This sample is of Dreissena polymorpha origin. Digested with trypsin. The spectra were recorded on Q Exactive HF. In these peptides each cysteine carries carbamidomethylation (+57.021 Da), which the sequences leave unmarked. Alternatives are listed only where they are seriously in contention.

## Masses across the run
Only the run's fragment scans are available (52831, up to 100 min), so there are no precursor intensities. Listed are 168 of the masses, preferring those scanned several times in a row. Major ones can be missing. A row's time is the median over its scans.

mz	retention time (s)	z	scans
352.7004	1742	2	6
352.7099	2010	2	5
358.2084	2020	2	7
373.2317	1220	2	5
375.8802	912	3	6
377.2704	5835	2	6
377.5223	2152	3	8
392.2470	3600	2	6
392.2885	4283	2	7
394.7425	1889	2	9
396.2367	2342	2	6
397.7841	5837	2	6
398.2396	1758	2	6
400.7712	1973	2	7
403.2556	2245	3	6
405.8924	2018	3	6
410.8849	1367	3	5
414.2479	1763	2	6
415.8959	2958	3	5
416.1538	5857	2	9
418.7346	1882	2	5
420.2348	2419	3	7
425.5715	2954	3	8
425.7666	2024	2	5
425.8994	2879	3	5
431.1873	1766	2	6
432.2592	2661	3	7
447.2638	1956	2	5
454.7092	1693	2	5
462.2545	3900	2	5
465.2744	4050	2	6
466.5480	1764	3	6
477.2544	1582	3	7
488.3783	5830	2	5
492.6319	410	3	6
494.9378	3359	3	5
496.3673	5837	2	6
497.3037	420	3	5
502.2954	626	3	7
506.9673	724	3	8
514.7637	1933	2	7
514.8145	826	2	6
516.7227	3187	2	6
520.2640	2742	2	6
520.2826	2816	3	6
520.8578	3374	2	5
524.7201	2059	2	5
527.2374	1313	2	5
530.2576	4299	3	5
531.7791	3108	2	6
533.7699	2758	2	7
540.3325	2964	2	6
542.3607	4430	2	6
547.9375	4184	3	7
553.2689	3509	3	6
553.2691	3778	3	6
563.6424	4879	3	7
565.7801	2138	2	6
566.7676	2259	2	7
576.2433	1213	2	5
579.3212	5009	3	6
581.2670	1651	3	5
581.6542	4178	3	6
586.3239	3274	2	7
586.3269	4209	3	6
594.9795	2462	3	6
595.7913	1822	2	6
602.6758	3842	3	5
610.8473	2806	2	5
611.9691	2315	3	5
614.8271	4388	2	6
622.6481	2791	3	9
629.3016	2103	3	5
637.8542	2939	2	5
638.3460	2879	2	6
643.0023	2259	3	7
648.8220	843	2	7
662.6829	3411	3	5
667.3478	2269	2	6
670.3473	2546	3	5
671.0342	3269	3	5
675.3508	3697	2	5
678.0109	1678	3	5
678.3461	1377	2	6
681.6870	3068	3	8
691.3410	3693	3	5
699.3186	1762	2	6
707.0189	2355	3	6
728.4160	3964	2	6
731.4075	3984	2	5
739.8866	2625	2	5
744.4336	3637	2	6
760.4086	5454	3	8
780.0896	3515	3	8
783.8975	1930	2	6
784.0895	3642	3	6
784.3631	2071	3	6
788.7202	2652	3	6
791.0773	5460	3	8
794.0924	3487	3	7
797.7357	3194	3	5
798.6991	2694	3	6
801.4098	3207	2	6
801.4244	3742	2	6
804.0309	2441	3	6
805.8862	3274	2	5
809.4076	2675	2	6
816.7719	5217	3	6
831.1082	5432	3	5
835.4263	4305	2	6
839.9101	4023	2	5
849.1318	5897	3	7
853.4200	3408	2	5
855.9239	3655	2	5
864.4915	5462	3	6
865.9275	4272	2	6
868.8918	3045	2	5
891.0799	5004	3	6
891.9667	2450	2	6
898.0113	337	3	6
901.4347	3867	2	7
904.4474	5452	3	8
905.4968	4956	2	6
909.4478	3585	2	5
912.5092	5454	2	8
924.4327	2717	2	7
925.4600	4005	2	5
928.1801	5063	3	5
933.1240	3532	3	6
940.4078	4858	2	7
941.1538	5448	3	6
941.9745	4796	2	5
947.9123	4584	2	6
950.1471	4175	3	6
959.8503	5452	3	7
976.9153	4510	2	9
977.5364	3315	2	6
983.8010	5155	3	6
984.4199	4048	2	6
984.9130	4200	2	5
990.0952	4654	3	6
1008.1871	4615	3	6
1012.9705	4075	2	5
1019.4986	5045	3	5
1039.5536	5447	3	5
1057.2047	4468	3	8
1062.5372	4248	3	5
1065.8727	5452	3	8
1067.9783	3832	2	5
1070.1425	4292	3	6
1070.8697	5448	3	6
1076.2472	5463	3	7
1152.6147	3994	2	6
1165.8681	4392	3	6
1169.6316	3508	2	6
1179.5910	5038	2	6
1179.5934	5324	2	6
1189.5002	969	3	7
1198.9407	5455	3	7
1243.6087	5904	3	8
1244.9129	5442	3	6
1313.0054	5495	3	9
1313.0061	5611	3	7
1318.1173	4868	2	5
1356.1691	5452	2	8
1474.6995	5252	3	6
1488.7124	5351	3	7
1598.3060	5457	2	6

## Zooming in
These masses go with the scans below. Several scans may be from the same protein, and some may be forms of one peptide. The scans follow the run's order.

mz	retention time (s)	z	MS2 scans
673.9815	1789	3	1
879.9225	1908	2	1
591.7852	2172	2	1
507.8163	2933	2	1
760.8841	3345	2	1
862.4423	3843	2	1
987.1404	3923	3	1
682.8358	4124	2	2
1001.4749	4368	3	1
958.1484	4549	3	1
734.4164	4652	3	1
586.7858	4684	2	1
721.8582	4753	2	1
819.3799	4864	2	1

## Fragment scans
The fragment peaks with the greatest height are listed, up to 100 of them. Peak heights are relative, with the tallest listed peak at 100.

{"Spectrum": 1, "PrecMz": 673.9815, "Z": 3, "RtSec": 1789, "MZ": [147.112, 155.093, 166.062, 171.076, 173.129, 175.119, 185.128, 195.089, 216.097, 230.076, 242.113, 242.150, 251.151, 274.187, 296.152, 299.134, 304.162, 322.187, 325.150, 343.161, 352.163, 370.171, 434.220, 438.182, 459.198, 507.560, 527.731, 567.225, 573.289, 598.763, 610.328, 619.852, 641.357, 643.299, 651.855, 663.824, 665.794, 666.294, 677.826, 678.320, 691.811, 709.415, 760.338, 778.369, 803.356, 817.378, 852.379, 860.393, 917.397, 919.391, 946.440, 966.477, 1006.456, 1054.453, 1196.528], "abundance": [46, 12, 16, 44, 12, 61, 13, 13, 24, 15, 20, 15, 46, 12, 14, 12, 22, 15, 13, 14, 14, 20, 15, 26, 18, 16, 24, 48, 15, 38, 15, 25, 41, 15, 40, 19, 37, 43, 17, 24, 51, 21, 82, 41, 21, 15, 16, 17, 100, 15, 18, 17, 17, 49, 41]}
Fragment assignments: 147.112 [y1 +K] | 438.182 [y3 +CM] | 567.225 [y4 +E] | 666.294 [y5 +V] | 803.356 [y6 +H] | 917.397 [y8 +GG] | 459.198 [y8^2] | 1054.453 [y9 +H] | 527.731 [y9^2] | 1196.528 [y11 +AA] | 598.763 [y11^2] | 691.811 [y12^2 +W] | 760.338 [y13^2 +H] | 946.440 [y17^2] | 216.097 [b3 +AGS] | 966.477 [b10] | 677.826 [b14^2] | 299.134 [b4-H2O] | 370.171 [b5-H2O] | 185.128 [int(AL)] | 195.089 [int(HG)] | 251.151 [int(LH)] | 322.187 [int(ALH)]
Hits:
- AGSTALHWAAHGGHVECMK | confident
Protein: Osteoclast-stimulating factor 1 (DPMN_112579, A0A9D4KGK6)

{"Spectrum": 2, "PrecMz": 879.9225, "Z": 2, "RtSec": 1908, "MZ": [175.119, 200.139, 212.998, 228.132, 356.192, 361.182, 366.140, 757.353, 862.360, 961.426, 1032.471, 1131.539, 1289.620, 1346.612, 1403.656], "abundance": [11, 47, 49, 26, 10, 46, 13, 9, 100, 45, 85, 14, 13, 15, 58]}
Fragment assignments: 175.119 [y1 +R] | 361.182 [y3 +GE] | 862.360 [y9] | 961.426 [y10 +V] | 1032.471 [y11 +A] | 1131.539 [y12 +V] | 1289.620 [y14 +GT] | 1346.612 [y15 +G] | 1403.656 [y16 +G] | 228.132 [b2 +NL] | 356.192 [b3 +Q] | 757.353 [y17-H2O^2] | 200.139 [a2]
Hits:
- NLQGGGTVAVGGGTNDGER | confident
Protein: Aldehyde dehydrogenase (DPMN_011978, A0A9D4S0V5)

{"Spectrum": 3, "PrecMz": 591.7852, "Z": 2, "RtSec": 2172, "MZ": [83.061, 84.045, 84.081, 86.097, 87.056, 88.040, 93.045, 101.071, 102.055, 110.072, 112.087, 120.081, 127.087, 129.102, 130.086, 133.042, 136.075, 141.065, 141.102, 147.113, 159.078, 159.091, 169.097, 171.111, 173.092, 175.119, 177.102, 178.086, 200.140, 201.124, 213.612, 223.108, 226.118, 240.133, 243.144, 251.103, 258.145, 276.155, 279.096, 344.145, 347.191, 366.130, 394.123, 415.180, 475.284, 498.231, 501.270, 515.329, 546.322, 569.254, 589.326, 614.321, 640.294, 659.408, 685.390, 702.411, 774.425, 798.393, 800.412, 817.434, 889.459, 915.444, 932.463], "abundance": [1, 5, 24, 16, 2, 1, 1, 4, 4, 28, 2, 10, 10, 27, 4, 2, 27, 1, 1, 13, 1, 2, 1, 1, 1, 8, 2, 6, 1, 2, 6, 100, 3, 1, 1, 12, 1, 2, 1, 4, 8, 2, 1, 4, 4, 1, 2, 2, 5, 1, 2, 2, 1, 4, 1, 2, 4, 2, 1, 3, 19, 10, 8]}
Fragment assignments: 147.113 [y1 +K] | 276.155 [y2 +E] | 347.191 [y3 +A] | 589.326 [y5 +AK[Carbamyl]] | 702.411 [y6 +L] | 817.434 [y7 +D] | 932.463 [y8 +D] | 251.103 [b2 +SY] | 366.130 [b3 +D] | 129.102 [y1-H2O] | 130.086 [y1-NH3] | 258.145 [y2-H2O] | 501.270 [y4-NH3] | 685.390 [y6-NH3] | 800.412 [y7-NH3] | 915.444 [y8-NH3] | 223.108 [a2] | 243.144 [int(AK[Carbamyl])] | 279.096 [int(YD)] | 344.145 [int(DDL)] | 394.123 [int(YDD)] | 415.180 [int(DDLA)] | 84.045 [imm. E-H2O] | 84.081 [imm. K-NH3] | 86.097 [imm. L/I] | 88.040 [imm. D] | 102.055 [imm. E] | 136.075 [imm. Y]
Hits:
- SYDDLAK[Carbamyl]AEK | possible
Protein: GOLD domain-containing protein (DPMN_086615, A0A9D4KQT4), if the peptide is right

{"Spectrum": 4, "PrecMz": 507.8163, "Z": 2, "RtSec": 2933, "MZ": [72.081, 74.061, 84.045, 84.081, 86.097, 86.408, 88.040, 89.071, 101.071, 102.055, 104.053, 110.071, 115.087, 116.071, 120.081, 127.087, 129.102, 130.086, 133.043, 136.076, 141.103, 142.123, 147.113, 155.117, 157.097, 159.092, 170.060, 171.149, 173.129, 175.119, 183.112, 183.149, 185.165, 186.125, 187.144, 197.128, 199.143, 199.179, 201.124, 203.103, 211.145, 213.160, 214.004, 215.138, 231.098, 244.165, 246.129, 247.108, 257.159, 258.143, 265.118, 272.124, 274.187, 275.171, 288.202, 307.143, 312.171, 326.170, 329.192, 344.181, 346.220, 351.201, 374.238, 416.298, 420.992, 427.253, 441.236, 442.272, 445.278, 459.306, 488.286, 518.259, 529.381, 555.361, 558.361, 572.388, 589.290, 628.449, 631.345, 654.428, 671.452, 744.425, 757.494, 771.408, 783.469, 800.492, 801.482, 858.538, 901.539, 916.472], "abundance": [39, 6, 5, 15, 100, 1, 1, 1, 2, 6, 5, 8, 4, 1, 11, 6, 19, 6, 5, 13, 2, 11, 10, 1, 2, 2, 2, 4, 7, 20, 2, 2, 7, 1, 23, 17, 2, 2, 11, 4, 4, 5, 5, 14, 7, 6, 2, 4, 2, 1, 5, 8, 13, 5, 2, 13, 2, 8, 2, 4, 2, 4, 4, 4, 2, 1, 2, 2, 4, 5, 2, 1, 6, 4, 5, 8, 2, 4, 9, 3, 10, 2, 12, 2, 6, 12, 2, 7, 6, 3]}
Fragment assignments: 147.113 [y1 +K] | 275.171 [y3 +GA] | 374.238 [y4 +V] | 445.278 [y5 +A] | 558.361 [y6 +I] | 671.452 [y7 +I] | 800.492 [y8 +E] | 901.539 [y9 +T] | 215.138 [b2 +IT] | 344.181 [b3 +E] | 129.102 [y1-H2O] | 130.086 [y1-NH3] | 201.124 [y2-NH3] | 257.159 [y3-H2O] | 258.143 [y3-NH3] | 654.428 [y7-NH3] | 783.469 [y8-NH3] | 442.272 [y9-H2O^2] | 197.128 [b2-H2O] | 326.170 [b3-H2O] | 187.144 [a2] | 157.097 [int(VG)] | 203.103 [int(TE-CO)] | 231.098 [int(TE)] | 427.253 [int(EIIA)] | 72.081 [imm. V] | 74.061 [imm. T] | 84.045 [imm. E-H2O] | 84.081 [imm. K-NH3] | 86.097 [imm. L/I] | 102.055 [imm. E]
Hits:
- ITEIIAVGAK | probable
Protein: Beta-ureidopropionase (DPMN_001585, A0A9D4RQZ1)

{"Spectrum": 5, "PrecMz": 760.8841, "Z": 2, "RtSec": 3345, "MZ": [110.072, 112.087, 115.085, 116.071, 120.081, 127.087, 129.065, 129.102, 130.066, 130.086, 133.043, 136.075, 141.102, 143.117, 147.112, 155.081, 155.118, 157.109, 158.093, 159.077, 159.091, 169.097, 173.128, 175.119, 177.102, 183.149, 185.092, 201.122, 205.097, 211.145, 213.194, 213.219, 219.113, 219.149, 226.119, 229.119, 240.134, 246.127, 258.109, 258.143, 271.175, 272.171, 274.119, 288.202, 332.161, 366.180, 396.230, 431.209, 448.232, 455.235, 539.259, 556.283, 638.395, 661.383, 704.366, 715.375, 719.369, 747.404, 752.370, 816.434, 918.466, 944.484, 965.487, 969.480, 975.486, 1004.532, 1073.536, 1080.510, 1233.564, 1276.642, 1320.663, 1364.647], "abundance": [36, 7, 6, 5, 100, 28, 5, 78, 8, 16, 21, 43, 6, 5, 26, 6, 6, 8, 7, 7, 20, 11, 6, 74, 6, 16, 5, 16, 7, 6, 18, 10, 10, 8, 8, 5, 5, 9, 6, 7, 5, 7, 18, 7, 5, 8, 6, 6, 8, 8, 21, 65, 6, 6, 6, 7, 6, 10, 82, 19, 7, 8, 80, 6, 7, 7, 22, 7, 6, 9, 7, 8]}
Fragment assignments: 175.119 [y1 +R] | 288.202 [y2 +L] | 448.232 [y3 +C] | 965.487 [y7] | 1080.510 [y8 +D] | 1364.647 [y11 +GNI] | 556.283 [b5] | 816.434 [b7 +FL] | 944.484 [b8 +Q] | 1073.536 [b9 +E] | 1233.564 [b10 +C] | 157.109 [y1-H2O] | 158.093 [y1-NH3] | 271.175 [y2-NH3] | 431.209 [y3-NH3] | 539.259 [b5-NH3] | 752.370 [precursor-NH3^2] | 201.122 [int(ID-CO)] | 229.119 [int(ID)] | 246.127 [int(CL-CO)] | 258.109 [int(QE)] | 274.119 [int(CL)] | 112.087 [imm. R-NH3] | 120.081 [imm. F] | 133.043 [imm. C(cam)]
Hits:
- RGNIDFLQECLR | confident
Protein: Osteoclast-stimulating factor 1 (DPMN_112579, A0A9D4KGK6)

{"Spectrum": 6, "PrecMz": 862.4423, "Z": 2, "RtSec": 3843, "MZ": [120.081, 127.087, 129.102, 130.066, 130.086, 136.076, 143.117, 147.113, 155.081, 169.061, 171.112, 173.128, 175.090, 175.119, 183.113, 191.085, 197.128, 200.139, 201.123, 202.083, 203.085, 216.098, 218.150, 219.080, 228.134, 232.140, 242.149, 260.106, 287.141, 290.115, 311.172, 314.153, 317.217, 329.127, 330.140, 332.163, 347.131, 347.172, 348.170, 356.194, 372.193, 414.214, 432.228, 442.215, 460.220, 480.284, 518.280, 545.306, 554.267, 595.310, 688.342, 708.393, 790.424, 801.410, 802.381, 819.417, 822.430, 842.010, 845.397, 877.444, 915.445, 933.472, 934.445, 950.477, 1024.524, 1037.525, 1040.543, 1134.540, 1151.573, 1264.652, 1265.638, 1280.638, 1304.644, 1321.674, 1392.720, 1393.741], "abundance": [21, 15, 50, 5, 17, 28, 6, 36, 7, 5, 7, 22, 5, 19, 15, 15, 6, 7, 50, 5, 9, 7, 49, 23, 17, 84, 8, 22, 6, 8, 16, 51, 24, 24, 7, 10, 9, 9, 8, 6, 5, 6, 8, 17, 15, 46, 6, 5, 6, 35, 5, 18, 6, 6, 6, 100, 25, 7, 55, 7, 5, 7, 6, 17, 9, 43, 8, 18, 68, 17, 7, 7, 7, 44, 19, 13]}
Fragment assignments: 147.113 [y1 +K] | 218.150 [y2 +A] | 317.217 [y3 +V] | 480.284 [y4 +Y] | 595.310 [y5 +D] | 708.393 [y6 +L] | 822.430 [y7 +N] | 950.477 [y8 +Q] | 1037.525 [y9 +S] | 1151.573 [y10 +N] | 1264.652 [y11 +L] | 1321.674 [y12 +G] | 1392.720 [y13 +A] | 201.123 [b2 +IS] | 332.163 [b3 +M] | 460.220 [b5 +AG] | 129.102 [y1-H2O] | 130.086 [y1-NH3] | 200.139 [y2-H2O] | 933.472 [y8-NH3] | 1134.540 [y10-NH3] | 1304.644 [y12-NH3] | 688.342 [y13-NH3^2] | 183.113 [b2-H2O] | 314.153 [b3-H2O] | 442.215 [b5-H2O] | 173.128 [a2] | 432.228 [a5] | 143.117 [int(GL-CO)] | 171.112 [int(GL)] | 175.090 [int(MA-CO)] | 191.085 [int(SM-CO)] | 202.083 [int(NS)] | 203.085 [int(MA)] | 216.098 [int(SQ)] | 219.080 [int(SM)] | 228.134 [int(LN)] | 242.149 [int(AGL)] | 260.106 [int(MAG)] | 290.115 [int(SMA)] | 330.140 [int(NSQ)] | 356.194 [int(QNL)] | 136.076 [imm. Y]
Hits:
- ISMAGLNSQNLDYVAK | confident
Protein: Aspartate aminotransferase (DPMN_164092, A0A9D4ESB0)

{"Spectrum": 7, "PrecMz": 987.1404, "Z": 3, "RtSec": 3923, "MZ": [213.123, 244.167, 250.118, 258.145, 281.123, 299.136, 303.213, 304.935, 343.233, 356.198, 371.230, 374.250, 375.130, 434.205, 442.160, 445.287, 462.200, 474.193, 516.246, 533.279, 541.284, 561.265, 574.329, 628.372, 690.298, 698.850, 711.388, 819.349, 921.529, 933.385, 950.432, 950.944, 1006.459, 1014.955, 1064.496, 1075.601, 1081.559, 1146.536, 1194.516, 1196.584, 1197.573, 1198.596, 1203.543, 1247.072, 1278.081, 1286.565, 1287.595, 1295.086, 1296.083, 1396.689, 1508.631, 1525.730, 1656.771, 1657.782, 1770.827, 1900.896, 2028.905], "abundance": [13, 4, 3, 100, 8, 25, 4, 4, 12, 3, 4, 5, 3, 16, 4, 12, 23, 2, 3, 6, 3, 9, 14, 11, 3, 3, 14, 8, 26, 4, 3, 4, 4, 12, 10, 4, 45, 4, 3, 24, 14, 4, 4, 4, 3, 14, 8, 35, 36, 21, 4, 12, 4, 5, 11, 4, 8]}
Fragment assignments: 303.213 [y2 +KR] | 374.250 [y3 +A] | 445.287 [y4 +A] | 574.329 [y5 +E] | 711.388 [y6 +H] | 356.198 [y6^2] | 921.529 [y8 +PL] | 1081.559 [y9 +C] | 541.284 [y9^2] | 1196.584 [y10 +D] | 1396.689 [y12 +TV] | 698.850 [y12^2] | 1525.730 [y13 +E] | 1656.771 [y14 +M] | 1770.827 [y15 +N] | 950.432 [y16^2 +E] | 2028.905 [y17 +E] | 1014.955 [y17^2] | 1064.496 [y18^2 +V] | 1295.086 [y22^2] | 258.145 [b3 +SGL] | 371.230 [b4 +I] | 1006.459 [y17-NH3^2] | 1194.516 [y20-NH3^2] | 343.233 [a4] | 281.123 [int(PSN-H2O)] | 299.136 [int(PSN)] | 375.130 [int(ENM)] | 462.200 [int(PSNY)] | 561.265 [int(PSNYV)] | 1657.782 [y14 isotope]
Hits:
- SGLIPSNYVEENMETVDCPLHEAAKR | confident
Protein: Osteoclast-stimulating factor 1 (DPMN_112579, A0A9D4KGK6)

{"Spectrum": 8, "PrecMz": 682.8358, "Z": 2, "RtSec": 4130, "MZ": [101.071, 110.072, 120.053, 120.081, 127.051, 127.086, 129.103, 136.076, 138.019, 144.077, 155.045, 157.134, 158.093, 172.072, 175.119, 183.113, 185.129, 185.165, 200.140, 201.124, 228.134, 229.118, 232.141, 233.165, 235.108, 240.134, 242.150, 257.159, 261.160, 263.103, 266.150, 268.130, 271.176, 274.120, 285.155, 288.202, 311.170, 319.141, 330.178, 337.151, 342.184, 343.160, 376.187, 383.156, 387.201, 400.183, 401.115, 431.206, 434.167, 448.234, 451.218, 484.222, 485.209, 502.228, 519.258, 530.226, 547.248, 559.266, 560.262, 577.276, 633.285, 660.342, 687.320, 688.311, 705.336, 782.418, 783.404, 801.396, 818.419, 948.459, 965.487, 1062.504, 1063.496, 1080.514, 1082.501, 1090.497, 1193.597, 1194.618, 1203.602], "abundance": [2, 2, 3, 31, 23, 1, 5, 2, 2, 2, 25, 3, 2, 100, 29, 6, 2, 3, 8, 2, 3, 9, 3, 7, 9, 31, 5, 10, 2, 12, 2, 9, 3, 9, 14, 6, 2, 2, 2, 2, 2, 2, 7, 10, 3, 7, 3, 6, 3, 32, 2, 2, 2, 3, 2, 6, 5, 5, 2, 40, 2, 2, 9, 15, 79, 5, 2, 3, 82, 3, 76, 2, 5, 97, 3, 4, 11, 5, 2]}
Against scan 5, the neutral mass is about 156.10 Da lighter. Shared peaks include that scan's y1, y2, y3, y7 and y8. Moved by the same mass: scan 5's b5 to 400.183 (b4 here), b7 to 660.342 (b6 here).
Fragment assignments: 175.119 [y1 +R] | 288.202 [y2 +L] | 448.234 [y3 +C] | 577.276 [y4 +E] | 705.336 [y5 +Q] | 818.419 [y6 +L] | 965.487 [y7 +F] | 1080.514 [y8 +D] | 1193.597 [y9 +I] | 172.072 [b2 +GN] | 285.155 [b3 +I] | 400.183 [b4 +D] | 547.248 [b5 +F] | 660.342 [b6 +L] | 158.093 [y1-NH3] | 271.176 [y2-NH3] | 431.206 [y3-NH3] | 559.266 [y4-H2O] | 687.320 [y5-H2O] | 688.311 [y5-NH3] | 801.396 [y6-NH3] | 948.459 [y7-NH3] | 1062.504 [y8-H2O] | 1063.496 [y8-NH3] | 155.045 [b2-NH3] | 268.130 [b3-NH3] | 383.156 [b4-NH3] | 530.226 [b5-NH3] | 144.077 [a2] | 257.159 [a3] | 519.258 [a5] | 200.140 [int(NI-CO)] | 201.124 [int(ID-CO)] | 228.134 [int(NI)] | 229.118 [int(ID)] | 233.165 [int(FL-CO)] | 235.108 [int(DF-CO)] | 242.150 [int(LQ)] | 261.160 [int(FL)] | 263.103 [int(DF)] | 274.120 [int(CL)] | 343.160 [int(NID)] | 376.187 [int(IDF)] | 101.071 [imm. Q] | 120.081 [imm. F]
Hits:
- GNIDFLQECLR | confident
Protein: Osteoclast-stimulating factor 1 (DPMN_112579, A0A9D4KGK6)

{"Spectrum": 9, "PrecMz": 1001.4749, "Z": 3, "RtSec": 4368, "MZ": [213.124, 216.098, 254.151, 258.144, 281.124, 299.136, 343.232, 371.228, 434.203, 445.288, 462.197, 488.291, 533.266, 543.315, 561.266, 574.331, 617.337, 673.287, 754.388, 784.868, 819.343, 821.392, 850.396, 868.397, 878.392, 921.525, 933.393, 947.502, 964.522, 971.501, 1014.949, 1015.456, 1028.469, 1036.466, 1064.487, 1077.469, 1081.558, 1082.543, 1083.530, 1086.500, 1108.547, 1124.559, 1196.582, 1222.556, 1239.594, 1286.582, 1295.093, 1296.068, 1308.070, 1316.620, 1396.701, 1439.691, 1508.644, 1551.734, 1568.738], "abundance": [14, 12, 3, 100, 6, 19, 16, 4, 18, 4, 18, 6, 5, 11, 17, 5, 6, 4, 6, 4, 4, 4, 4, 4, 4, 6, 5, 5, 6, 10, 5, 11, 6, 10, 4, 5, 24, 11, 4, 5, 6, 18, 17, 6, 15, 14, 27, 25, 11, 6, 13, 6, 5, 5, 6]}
Fragment assignments: 488.291 [y4] | 617.337 [y5 +E] | 754.388 [y6 +H] | 964.522 [y8 +PL] | 1124.559 [y9 +C] | 1239.594 [y10 +D] | 1439.691 [y12 +TV] | 1568.738 [y13 +E] | 784.868 [y13^2] | 850.396 [y14^2 +M] | 1036.466 [y17^2 +EEN] | 258.144 [b3 +SGL] | 371.228 [b4 +I] | 947.502 [y8-NH3] | 1222.556 [y10-NH3] | 1551.734 [y13-NH3] | 1077.469 [y18-NH3^2] | 1308.070 [y22-NH3^2] | 1286.582 [b12-NH3] | 343.232 [a4] | 281.124 [int(PSN-H2O)] | 299.136 [int(PSN)] | 462.197 [int(PSNY)] | 561.266 [int(PSNYV)]
Hits:
- SGLIPSNYVEENMETVDCPLHEAAK[Carbamyl]R | possible
Protein: Osteoclast-stimulating factor 1 (DPMN_112579, A0A9D4KGK6), if the peptide is right

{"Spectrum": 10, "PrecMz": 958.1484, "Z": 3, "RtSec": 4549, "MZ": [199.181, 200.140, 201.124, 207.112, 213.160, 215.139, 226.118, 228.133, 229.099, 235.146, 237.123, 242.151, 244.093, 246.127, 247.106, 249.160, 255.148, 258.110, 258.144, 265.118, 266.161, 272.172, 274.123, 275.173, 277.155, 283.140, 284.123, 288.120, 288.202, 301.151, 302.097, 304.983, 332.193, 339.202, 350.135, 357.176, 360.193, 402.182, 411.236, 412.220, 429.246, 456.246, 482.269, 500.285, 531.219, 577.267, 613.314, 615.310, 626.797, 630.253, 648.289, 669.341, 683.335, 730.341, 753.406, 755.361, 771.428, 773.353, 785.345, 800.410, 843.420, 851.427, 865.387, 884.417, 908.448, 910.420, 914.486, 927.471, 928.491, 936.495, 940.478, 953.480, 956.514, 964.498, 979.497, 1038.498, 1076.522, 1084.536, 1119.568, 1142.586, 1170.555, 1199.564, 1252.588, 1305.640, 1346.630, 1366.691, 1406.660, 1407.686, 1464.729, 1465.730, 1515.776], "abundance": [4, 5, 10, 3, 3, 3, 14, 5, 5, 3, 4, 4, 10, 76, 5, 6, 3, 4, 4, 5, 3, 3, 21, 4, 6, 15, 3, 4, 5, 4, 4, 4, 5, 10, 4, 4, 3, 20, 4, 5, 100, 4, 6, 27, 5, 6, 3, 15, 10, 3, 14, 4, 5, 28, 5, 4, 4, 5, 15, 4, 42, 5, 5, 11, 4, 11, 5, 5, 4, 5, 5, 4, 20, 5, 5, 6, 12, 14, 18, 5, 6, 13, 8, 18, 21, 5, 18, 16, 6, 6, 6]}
Fragment assignments: 275.173 [y2 +QK] | 332.193 [y3 +G] | 429.246 [y4 +P] | 500.285 [y5 +A] | 615.310 [y6 +D] | 730.341 [y7 +D] | 843.420 [y8 +L] | 956.514 [y9 +L] | 1119.568 [y10 +Y] | 1305.640 [y12 +GE] | 1406.660 [y13 +T] | 274.123 [b2 +CL] | 402.182 [b3 +Q] | 531.219 [b4 +E] | 773.353 [b6 +EI] | 910.420 [b7 +H] | 1038.498 [b8 +K] | 577.267 [b9^2 +D] | 1252.588 [b10 +V] | 626.797 [b10^2] | 683.335 [b11^2 +L] | 1464.729 [b12 +V] | 258.144 [y2-NH3] | 411.236 [y4-H2O] | 412.220 [y4-NH3] | 908.448 [y17-NH3^2] | 246.127 [a2] | 201.124 [int(VT)] | 213.160 [int(VL)] | 226.118 [int(APG)] | 242.151 [int(LQ)] | 249.160 [int(YL-CO)] | 258.110 [int(QE)] | 266.161 [int(HK)] | 277.155 [int(YL)] | 283.140 [int(PGQ)] | 284.123 [int(DAP)] | 288.120 [int(TGE)] | 302.097 [int(DDA)] | 350.135 [int(GEY)] | 1465.730 [b12 isotope]
Hits:
- CLQEEIHKDVLVTGEYLLDDAPGQK via the M+2 peak | confident
Protein: GOLD domain-containing protein (DPMN_086615, A0A9D4KQT4)

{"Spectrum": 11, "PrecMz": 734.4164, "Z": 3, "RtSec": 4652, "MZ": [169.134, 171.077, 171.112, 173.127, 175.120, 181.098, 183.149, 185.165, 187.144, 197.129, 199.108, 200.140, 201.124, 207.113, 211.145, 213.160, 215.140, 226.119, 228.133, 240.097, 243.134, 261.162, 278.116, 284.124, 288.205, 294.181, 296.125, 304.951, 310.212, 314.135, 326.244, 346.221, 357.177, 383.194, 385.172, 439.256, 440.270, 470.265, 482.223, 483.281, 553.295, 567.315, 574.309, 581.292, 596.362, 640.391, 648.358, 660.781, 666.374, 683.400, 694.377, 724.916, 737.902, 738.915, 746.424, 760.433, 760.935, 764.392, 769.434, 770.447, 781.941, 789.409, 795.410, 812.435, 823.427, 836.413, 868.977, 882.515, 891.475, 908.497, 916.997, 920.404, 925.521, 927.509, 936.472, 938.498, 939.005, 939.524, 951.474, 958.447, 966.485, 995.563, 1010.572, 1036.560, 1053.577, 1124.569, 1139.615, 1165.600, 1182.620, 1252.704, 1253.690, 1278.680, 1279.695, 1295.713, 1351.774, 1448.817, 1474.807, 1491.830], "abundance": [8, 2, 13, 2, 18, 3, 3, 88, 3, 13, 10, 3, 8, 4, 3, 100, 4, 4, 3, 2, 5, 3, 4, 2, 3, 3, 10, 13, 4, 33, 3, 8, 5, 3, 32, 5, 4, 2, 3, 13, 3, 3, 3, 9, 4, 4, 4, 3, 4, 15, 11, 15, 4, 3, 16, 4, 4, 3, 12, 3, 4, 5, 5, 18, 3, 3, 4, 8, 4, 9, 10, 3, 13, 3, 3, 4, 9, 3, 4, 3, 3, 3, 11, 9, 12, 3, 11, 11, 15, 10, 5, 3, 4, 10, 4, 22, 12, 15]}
Fragment assignments: 175.120 [y1 +R] | 346.221 [y2 +K[Carbamyl]] | 483.281 [y3 +H] | 596.362 [y4 +L] | 683.400 [y5 +S] | 812.435 [y6 +E] | 925.521 [y7 +I] | 1053.577 [y8 +Q] | 1182.620 [y9 +E] | 1295.713 [y10 +L] | 648.358 [y10^2] | 1491.830 [y12 +PV] | 746.424 [y12^2] | 781.941 [y13^2 +A] | 938.498 [y16^2 +PTD] | 213.160 [b2 +IV] | 326.244 [b3 +I] | 666.374 [y5-NH3] | 795.410 [y6-NH3] | 908.497 [y7-NH3] | 1036.560 [y8-NH3] | 1165.600 [y9-NH3] | 1278.680 [y10-NH3] | 1474.807 [y12-NH3] | 737.902 [y12-NH3^2] | 185.165 [a2] | 169.134 [int(PV-CO)] | 171.112 [int(PT-CO)] | 173.127 [int(SL-CO)] | 181.098 [int(PT-H2O)] | 183.149 [int(IP-CO)] | 197.129 [int(PV)] | 199.108 [int(PT)] | 201.124 [int(SL)] | 211.145 [int(IP)] | 215.140 [int(LE-CO)] | 243.134 [int(LE)] | 284.124 [int(DAP)] | 296.125 [int(PTD-H2O)] | 310.212 [int(VIP)] | 314.135 [int(PTD)] | 383.194 [int(DAPV)] | 385.172 [int(PTDA)] | 439.256 [int(PVLE)] | 470.265 [int(VLEQ)] | 482.223 [int(PTDAP)] | 567.315 [int(PVLEQ)] | 581.292 [int(PTDAPV)] | 939.005 [y16^2 isotope]
Hits:
- IVIPTDAPVLEQIESLHK[Carbamyl]R | probable
Protein: Beta-ureidopropionase (DPMN_001585, A0A9D4RQZ1)

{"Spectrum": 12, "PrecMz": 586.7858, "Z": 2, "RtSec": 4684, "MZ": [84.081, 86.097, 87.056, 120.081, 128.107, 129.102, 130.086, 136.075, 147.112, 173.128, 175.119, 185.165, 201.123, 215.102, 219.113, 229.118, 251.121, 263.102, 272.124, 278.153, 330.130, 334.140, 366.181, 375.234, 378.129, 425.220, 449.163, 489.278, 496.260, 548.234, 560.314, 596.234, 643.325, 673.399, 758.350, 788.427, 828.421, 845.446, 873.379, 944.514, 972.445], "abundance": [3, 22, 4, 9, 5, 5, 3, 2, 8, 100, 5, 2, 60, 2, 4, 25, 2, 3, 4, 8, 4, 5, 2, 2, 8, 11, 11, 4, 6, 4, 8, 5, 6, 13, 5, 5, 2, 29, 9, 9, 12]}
Fragment assignments: 147.112 [y1 +K] | 278.153 [y2 +M] | 425.220 [y3 +F] | 496.260 [y4 +A] | 643.325 [y5 +F] | 758.350 [y6 +D] | 873.379 [y7 +D] | 972.445 [y8 +V] | 201.123 [b2 +SI] | 129.102 [y1-H2O] | 130.086 [y1-NH3] | 173.128 [a2] | 215.102 [int(VD)] | 219.113 [int(FA)] | 263.102 [int(DF)] | 330.130 [int(VDD)] | 334.140 [int(DFA)] | 366.181 [int(FAF)] | 378.129 [int(DDF)] | 449.163 [int(DDFA)] | 84.081 [imm. K-NH3] | 86.097 [imm. L/I] | 120.081 [imm. F]
Hits:
- SIVDDFAFMK | confident
Protein: GOLD domain-containing protein (DPMN_086615, A0A9D4KQT4)
Looks chimeric with: DLVGDLANSIR, charge 2, m/z 586.82; its peaks: 175.119 [y1] | 229.118 [b2] | 375.234 [y3] | 489.278 [y4] | 560.314 [y5] | 673.399 [y6] | 788.427 [y7] | 845.446 [y8] | 944.514 [y9]

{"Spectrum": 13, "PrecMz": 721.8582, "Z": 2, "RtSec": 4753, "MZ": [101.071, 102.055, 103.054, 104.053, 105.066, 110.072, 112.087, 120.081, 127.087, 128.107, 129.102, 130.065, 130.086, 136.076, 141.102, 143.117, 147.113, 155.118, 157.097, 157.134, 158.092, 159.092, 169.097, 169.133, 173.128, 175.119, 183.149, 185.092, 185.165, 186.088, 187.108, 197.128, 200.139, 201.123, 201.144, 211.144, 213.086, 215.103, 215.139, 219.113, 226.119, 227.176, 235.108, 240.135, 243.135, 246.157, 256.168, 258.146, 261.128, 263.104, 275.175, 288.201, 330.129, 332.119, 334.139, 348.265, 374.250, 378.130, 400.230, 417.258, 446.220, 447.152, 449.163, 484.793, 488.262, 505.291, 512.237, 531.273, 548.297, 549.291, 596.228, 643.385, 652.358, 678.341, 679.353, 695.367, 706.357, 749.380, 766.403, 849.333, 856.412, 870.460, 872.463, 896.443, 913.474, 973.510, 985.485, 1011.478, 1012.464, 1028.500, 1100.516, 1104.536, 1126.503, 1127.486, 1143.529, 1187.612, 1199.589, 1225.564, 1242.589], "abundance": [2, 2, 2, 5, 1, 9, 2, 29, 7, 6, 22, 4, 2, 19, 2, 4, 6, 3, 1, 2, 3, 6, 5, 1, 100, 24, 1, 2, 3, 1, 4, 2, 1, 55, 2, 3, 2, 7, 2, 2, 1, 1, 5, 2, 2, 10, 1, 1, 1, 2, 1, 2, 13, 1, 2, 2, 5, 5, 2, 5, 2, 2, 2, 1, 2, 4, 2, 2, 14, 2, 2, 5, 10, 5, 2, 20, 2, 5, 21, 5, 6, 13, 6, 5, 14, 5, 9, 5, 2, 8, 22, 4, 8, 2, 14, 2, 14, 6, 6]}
Compared with scan 12, this peptide measures about 270.14 Da heavier. The peaks in common include scan 12's b2. Shifted by that mass: scan 12's y1 to 417.258 (y3 here), y2 to 548.297 (y4 here), y3 to 695.367 (y5 here), y4 to 766.403 (y6 here), y5 to 913.474 (y7 here).
Fragment assignments: 175.119 [y1 +R] | 246.157 [y2 +A] | 417.258 [y3 +K[Carbamyl]] | 548.297 [y4 +M] | 695.367 [y5 +F] | 766.403 [y6 +A] | 913.474 [y7 +F] | 1028.500 [y8 +D] | 1143.529 [y9 +D] | 1242.589 [y10 +V] | 678.341 [y11^2 +I] | 201.123 [b2 +SI] | 158.092 [y1-NH3] | 400.230 [y3-NH3] | 531.273 [y4-NH3] | 749.380 [y6-NH3] | 896.443 [y7-NH3] | 1011.478 [y8-NH3] | 1126.503 [y9-NH3] | 1225.564 [y10-NH3] | 512.237 [b5-H2O] | 173.128 [a2] | 187.108 [int(VD-CO)] | 215.103 [int(VD)] | 219.113 [int(FA)] | 235.108 [int(DF-CO)] | 263.104 [int(DF)] | 330.129 [int(VDD)] | 334.139 [int(DFA)] | 378.130 [int(DDF)] | 104.053 [imm. M] | 112.087 [imm. R-NH3] | 120.081 [imm. F]
Hits:
- SIVDDFAFMK[Carbamyl]AR | probable
Protein: GOLD domain-containing protein (DPMN_086615, A0A9D4KQT4)

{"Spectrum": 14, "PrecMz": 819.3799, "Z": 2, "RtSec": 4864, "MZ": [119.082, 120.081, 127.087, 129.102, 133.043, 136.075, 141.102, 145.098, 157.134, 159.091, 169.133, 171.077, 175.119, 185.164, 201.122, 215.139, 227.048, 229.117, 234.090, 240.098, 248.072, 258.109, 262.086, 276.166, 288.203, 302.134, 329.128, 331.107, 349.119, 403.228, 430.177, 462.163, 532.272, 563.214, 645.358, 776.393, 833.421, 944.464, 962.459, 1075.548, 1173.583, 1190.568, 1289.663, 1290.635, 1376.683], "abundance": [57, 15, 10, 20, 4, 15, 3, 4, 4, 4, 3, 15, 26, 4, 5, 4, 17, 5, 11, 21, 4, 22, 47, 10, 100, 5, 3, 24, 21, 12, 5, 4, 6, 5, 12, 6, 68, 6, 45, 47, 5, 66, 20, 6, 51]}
Fragment assignments: 175.119 [y1 +R] | 288.203 [y2 +L] | 403.228 [y3 +D] | 532.272 [y4 +E] | 645.358 [y5 +L] | 776.393 [y6 +M] | 833.421 [y7 +G] | 962.459 [y8 +E] | 1075.548 [y9 +L] | 1190.568 [y10 +D] | 1376.683 [y12 +SV] | 262.086 [b2 +TC] | 349.119 [b3 +S] | 563.214 [b5 +VD] | 944.464 [y8-H2O] | 331.107 [b3-H2O] | 430.177 [b4-H2O] | 234.090 [a2] | 201.122 [int(DL-CO)] | 229.117 [int(DL)] | 248.072 [int(CS)] | 302.134 [int(SVD)] | 462.163 [int(CSVD)] | 133.043 [imm. C(cam)]
Hits:
- TCSVDLEGMLEDLR | confident
Protein: Aspartate aminotransferase (DPMN_164092, A0A9D4ESB0)

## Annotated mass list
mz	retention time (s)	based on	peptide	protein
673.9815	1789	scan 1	AGSTALHWAAHGGHVECMK	Osteoclast-stimulating factor 1 (A0A9D4KGK6)
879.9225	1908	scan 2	NLQGGGTVAVGGGTNDGER	Aldehyde dehydrogenase (A0A9D4S0V5)
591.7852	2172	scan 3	SYDDLAK[Carbamyl]AEK (uncertain)	GOLD domain-containing protein (A0A9D4KQT4), if the peptide is right
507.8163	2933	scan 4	ITEIIAVGAK	Beta-ureidopropionase (A0A9D4RQZ1)
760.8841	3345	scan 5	RGNIDFLQECLR	Osteoclast-stimulating factor 1 (A0A9D4KGK6)
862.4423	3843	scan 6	ISMAGLNSQNLDYVAK	Aspartate aminotransferase (A0A9D4ESB0)
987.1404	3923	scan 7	SGLIPSNYVEENMETVDCPLHEAAKR	Osteoclast-stimulating factor 1 (A0A9D4KGK6)
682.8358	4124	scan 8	GNIDFLQECLR	Osteoclast-stimulating factor 1 (A0A9D4KGK6)
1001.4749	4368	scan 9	SGLIPSNYVEENMETVDCPLHEAAK[Carbamyl]R (only a guess)	Osteoclast-stimulating factor 1 (A0A9D4KGK6), if the peptide is right
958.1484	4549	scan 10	CLQEEIHKDVLVTGEYLLDDAPGQK via the M+2 peak	GOLD domain-containing protein (A0A9D4KQT4)
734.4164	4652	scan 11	IVIPTDAPVLEQIESLHK[Carbamyl]R	Beta-ureidopropionase (A0A9D4RQZ1)
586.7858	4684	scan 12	SIVDDFAFMK	GOLD domain-containing protein (A0A9D4KQT4)
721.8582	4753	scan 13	SIVDDFAFMK[Carbamyl]AR	GOLD domain-containing protein (A0A9D4KQT4)
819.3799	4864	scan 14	TCSVDLEGMLEDLR	Aspartate aminotransferase (A0A9D4ESB0)

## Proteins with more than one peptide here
- Scans 1, 5, 7 and 8: 4 peptides of Osteoclast-stimulating factor 1 (DPMN_112579, A0A9D4KGK6). These scans cover residues 63-99 and 110-128 of its 156 residues. Scan 9 may belong here too.
- Scans 4 and 11: 2 peptides of Beta-ureidopropionase (DPMN_001585, A0A9D4RQZ1). These scans cover residues 80-108 of its 384 residues.
- Scans 6 and 14: 2 peptides of Aspartate aminotransferase (DPMN_164092, A0A9D4ESB0). These scans cover residues 158-171 and 380-395 of its 412 residues.
- Scans 10, 12 and 13: 3 peptides of GOLD domain-containing protein (DPMN_086615, A0A9D4KQT4). These scans cover residues 32-56 and 147-158 of its 206 residues. Scan 3 may belong here too.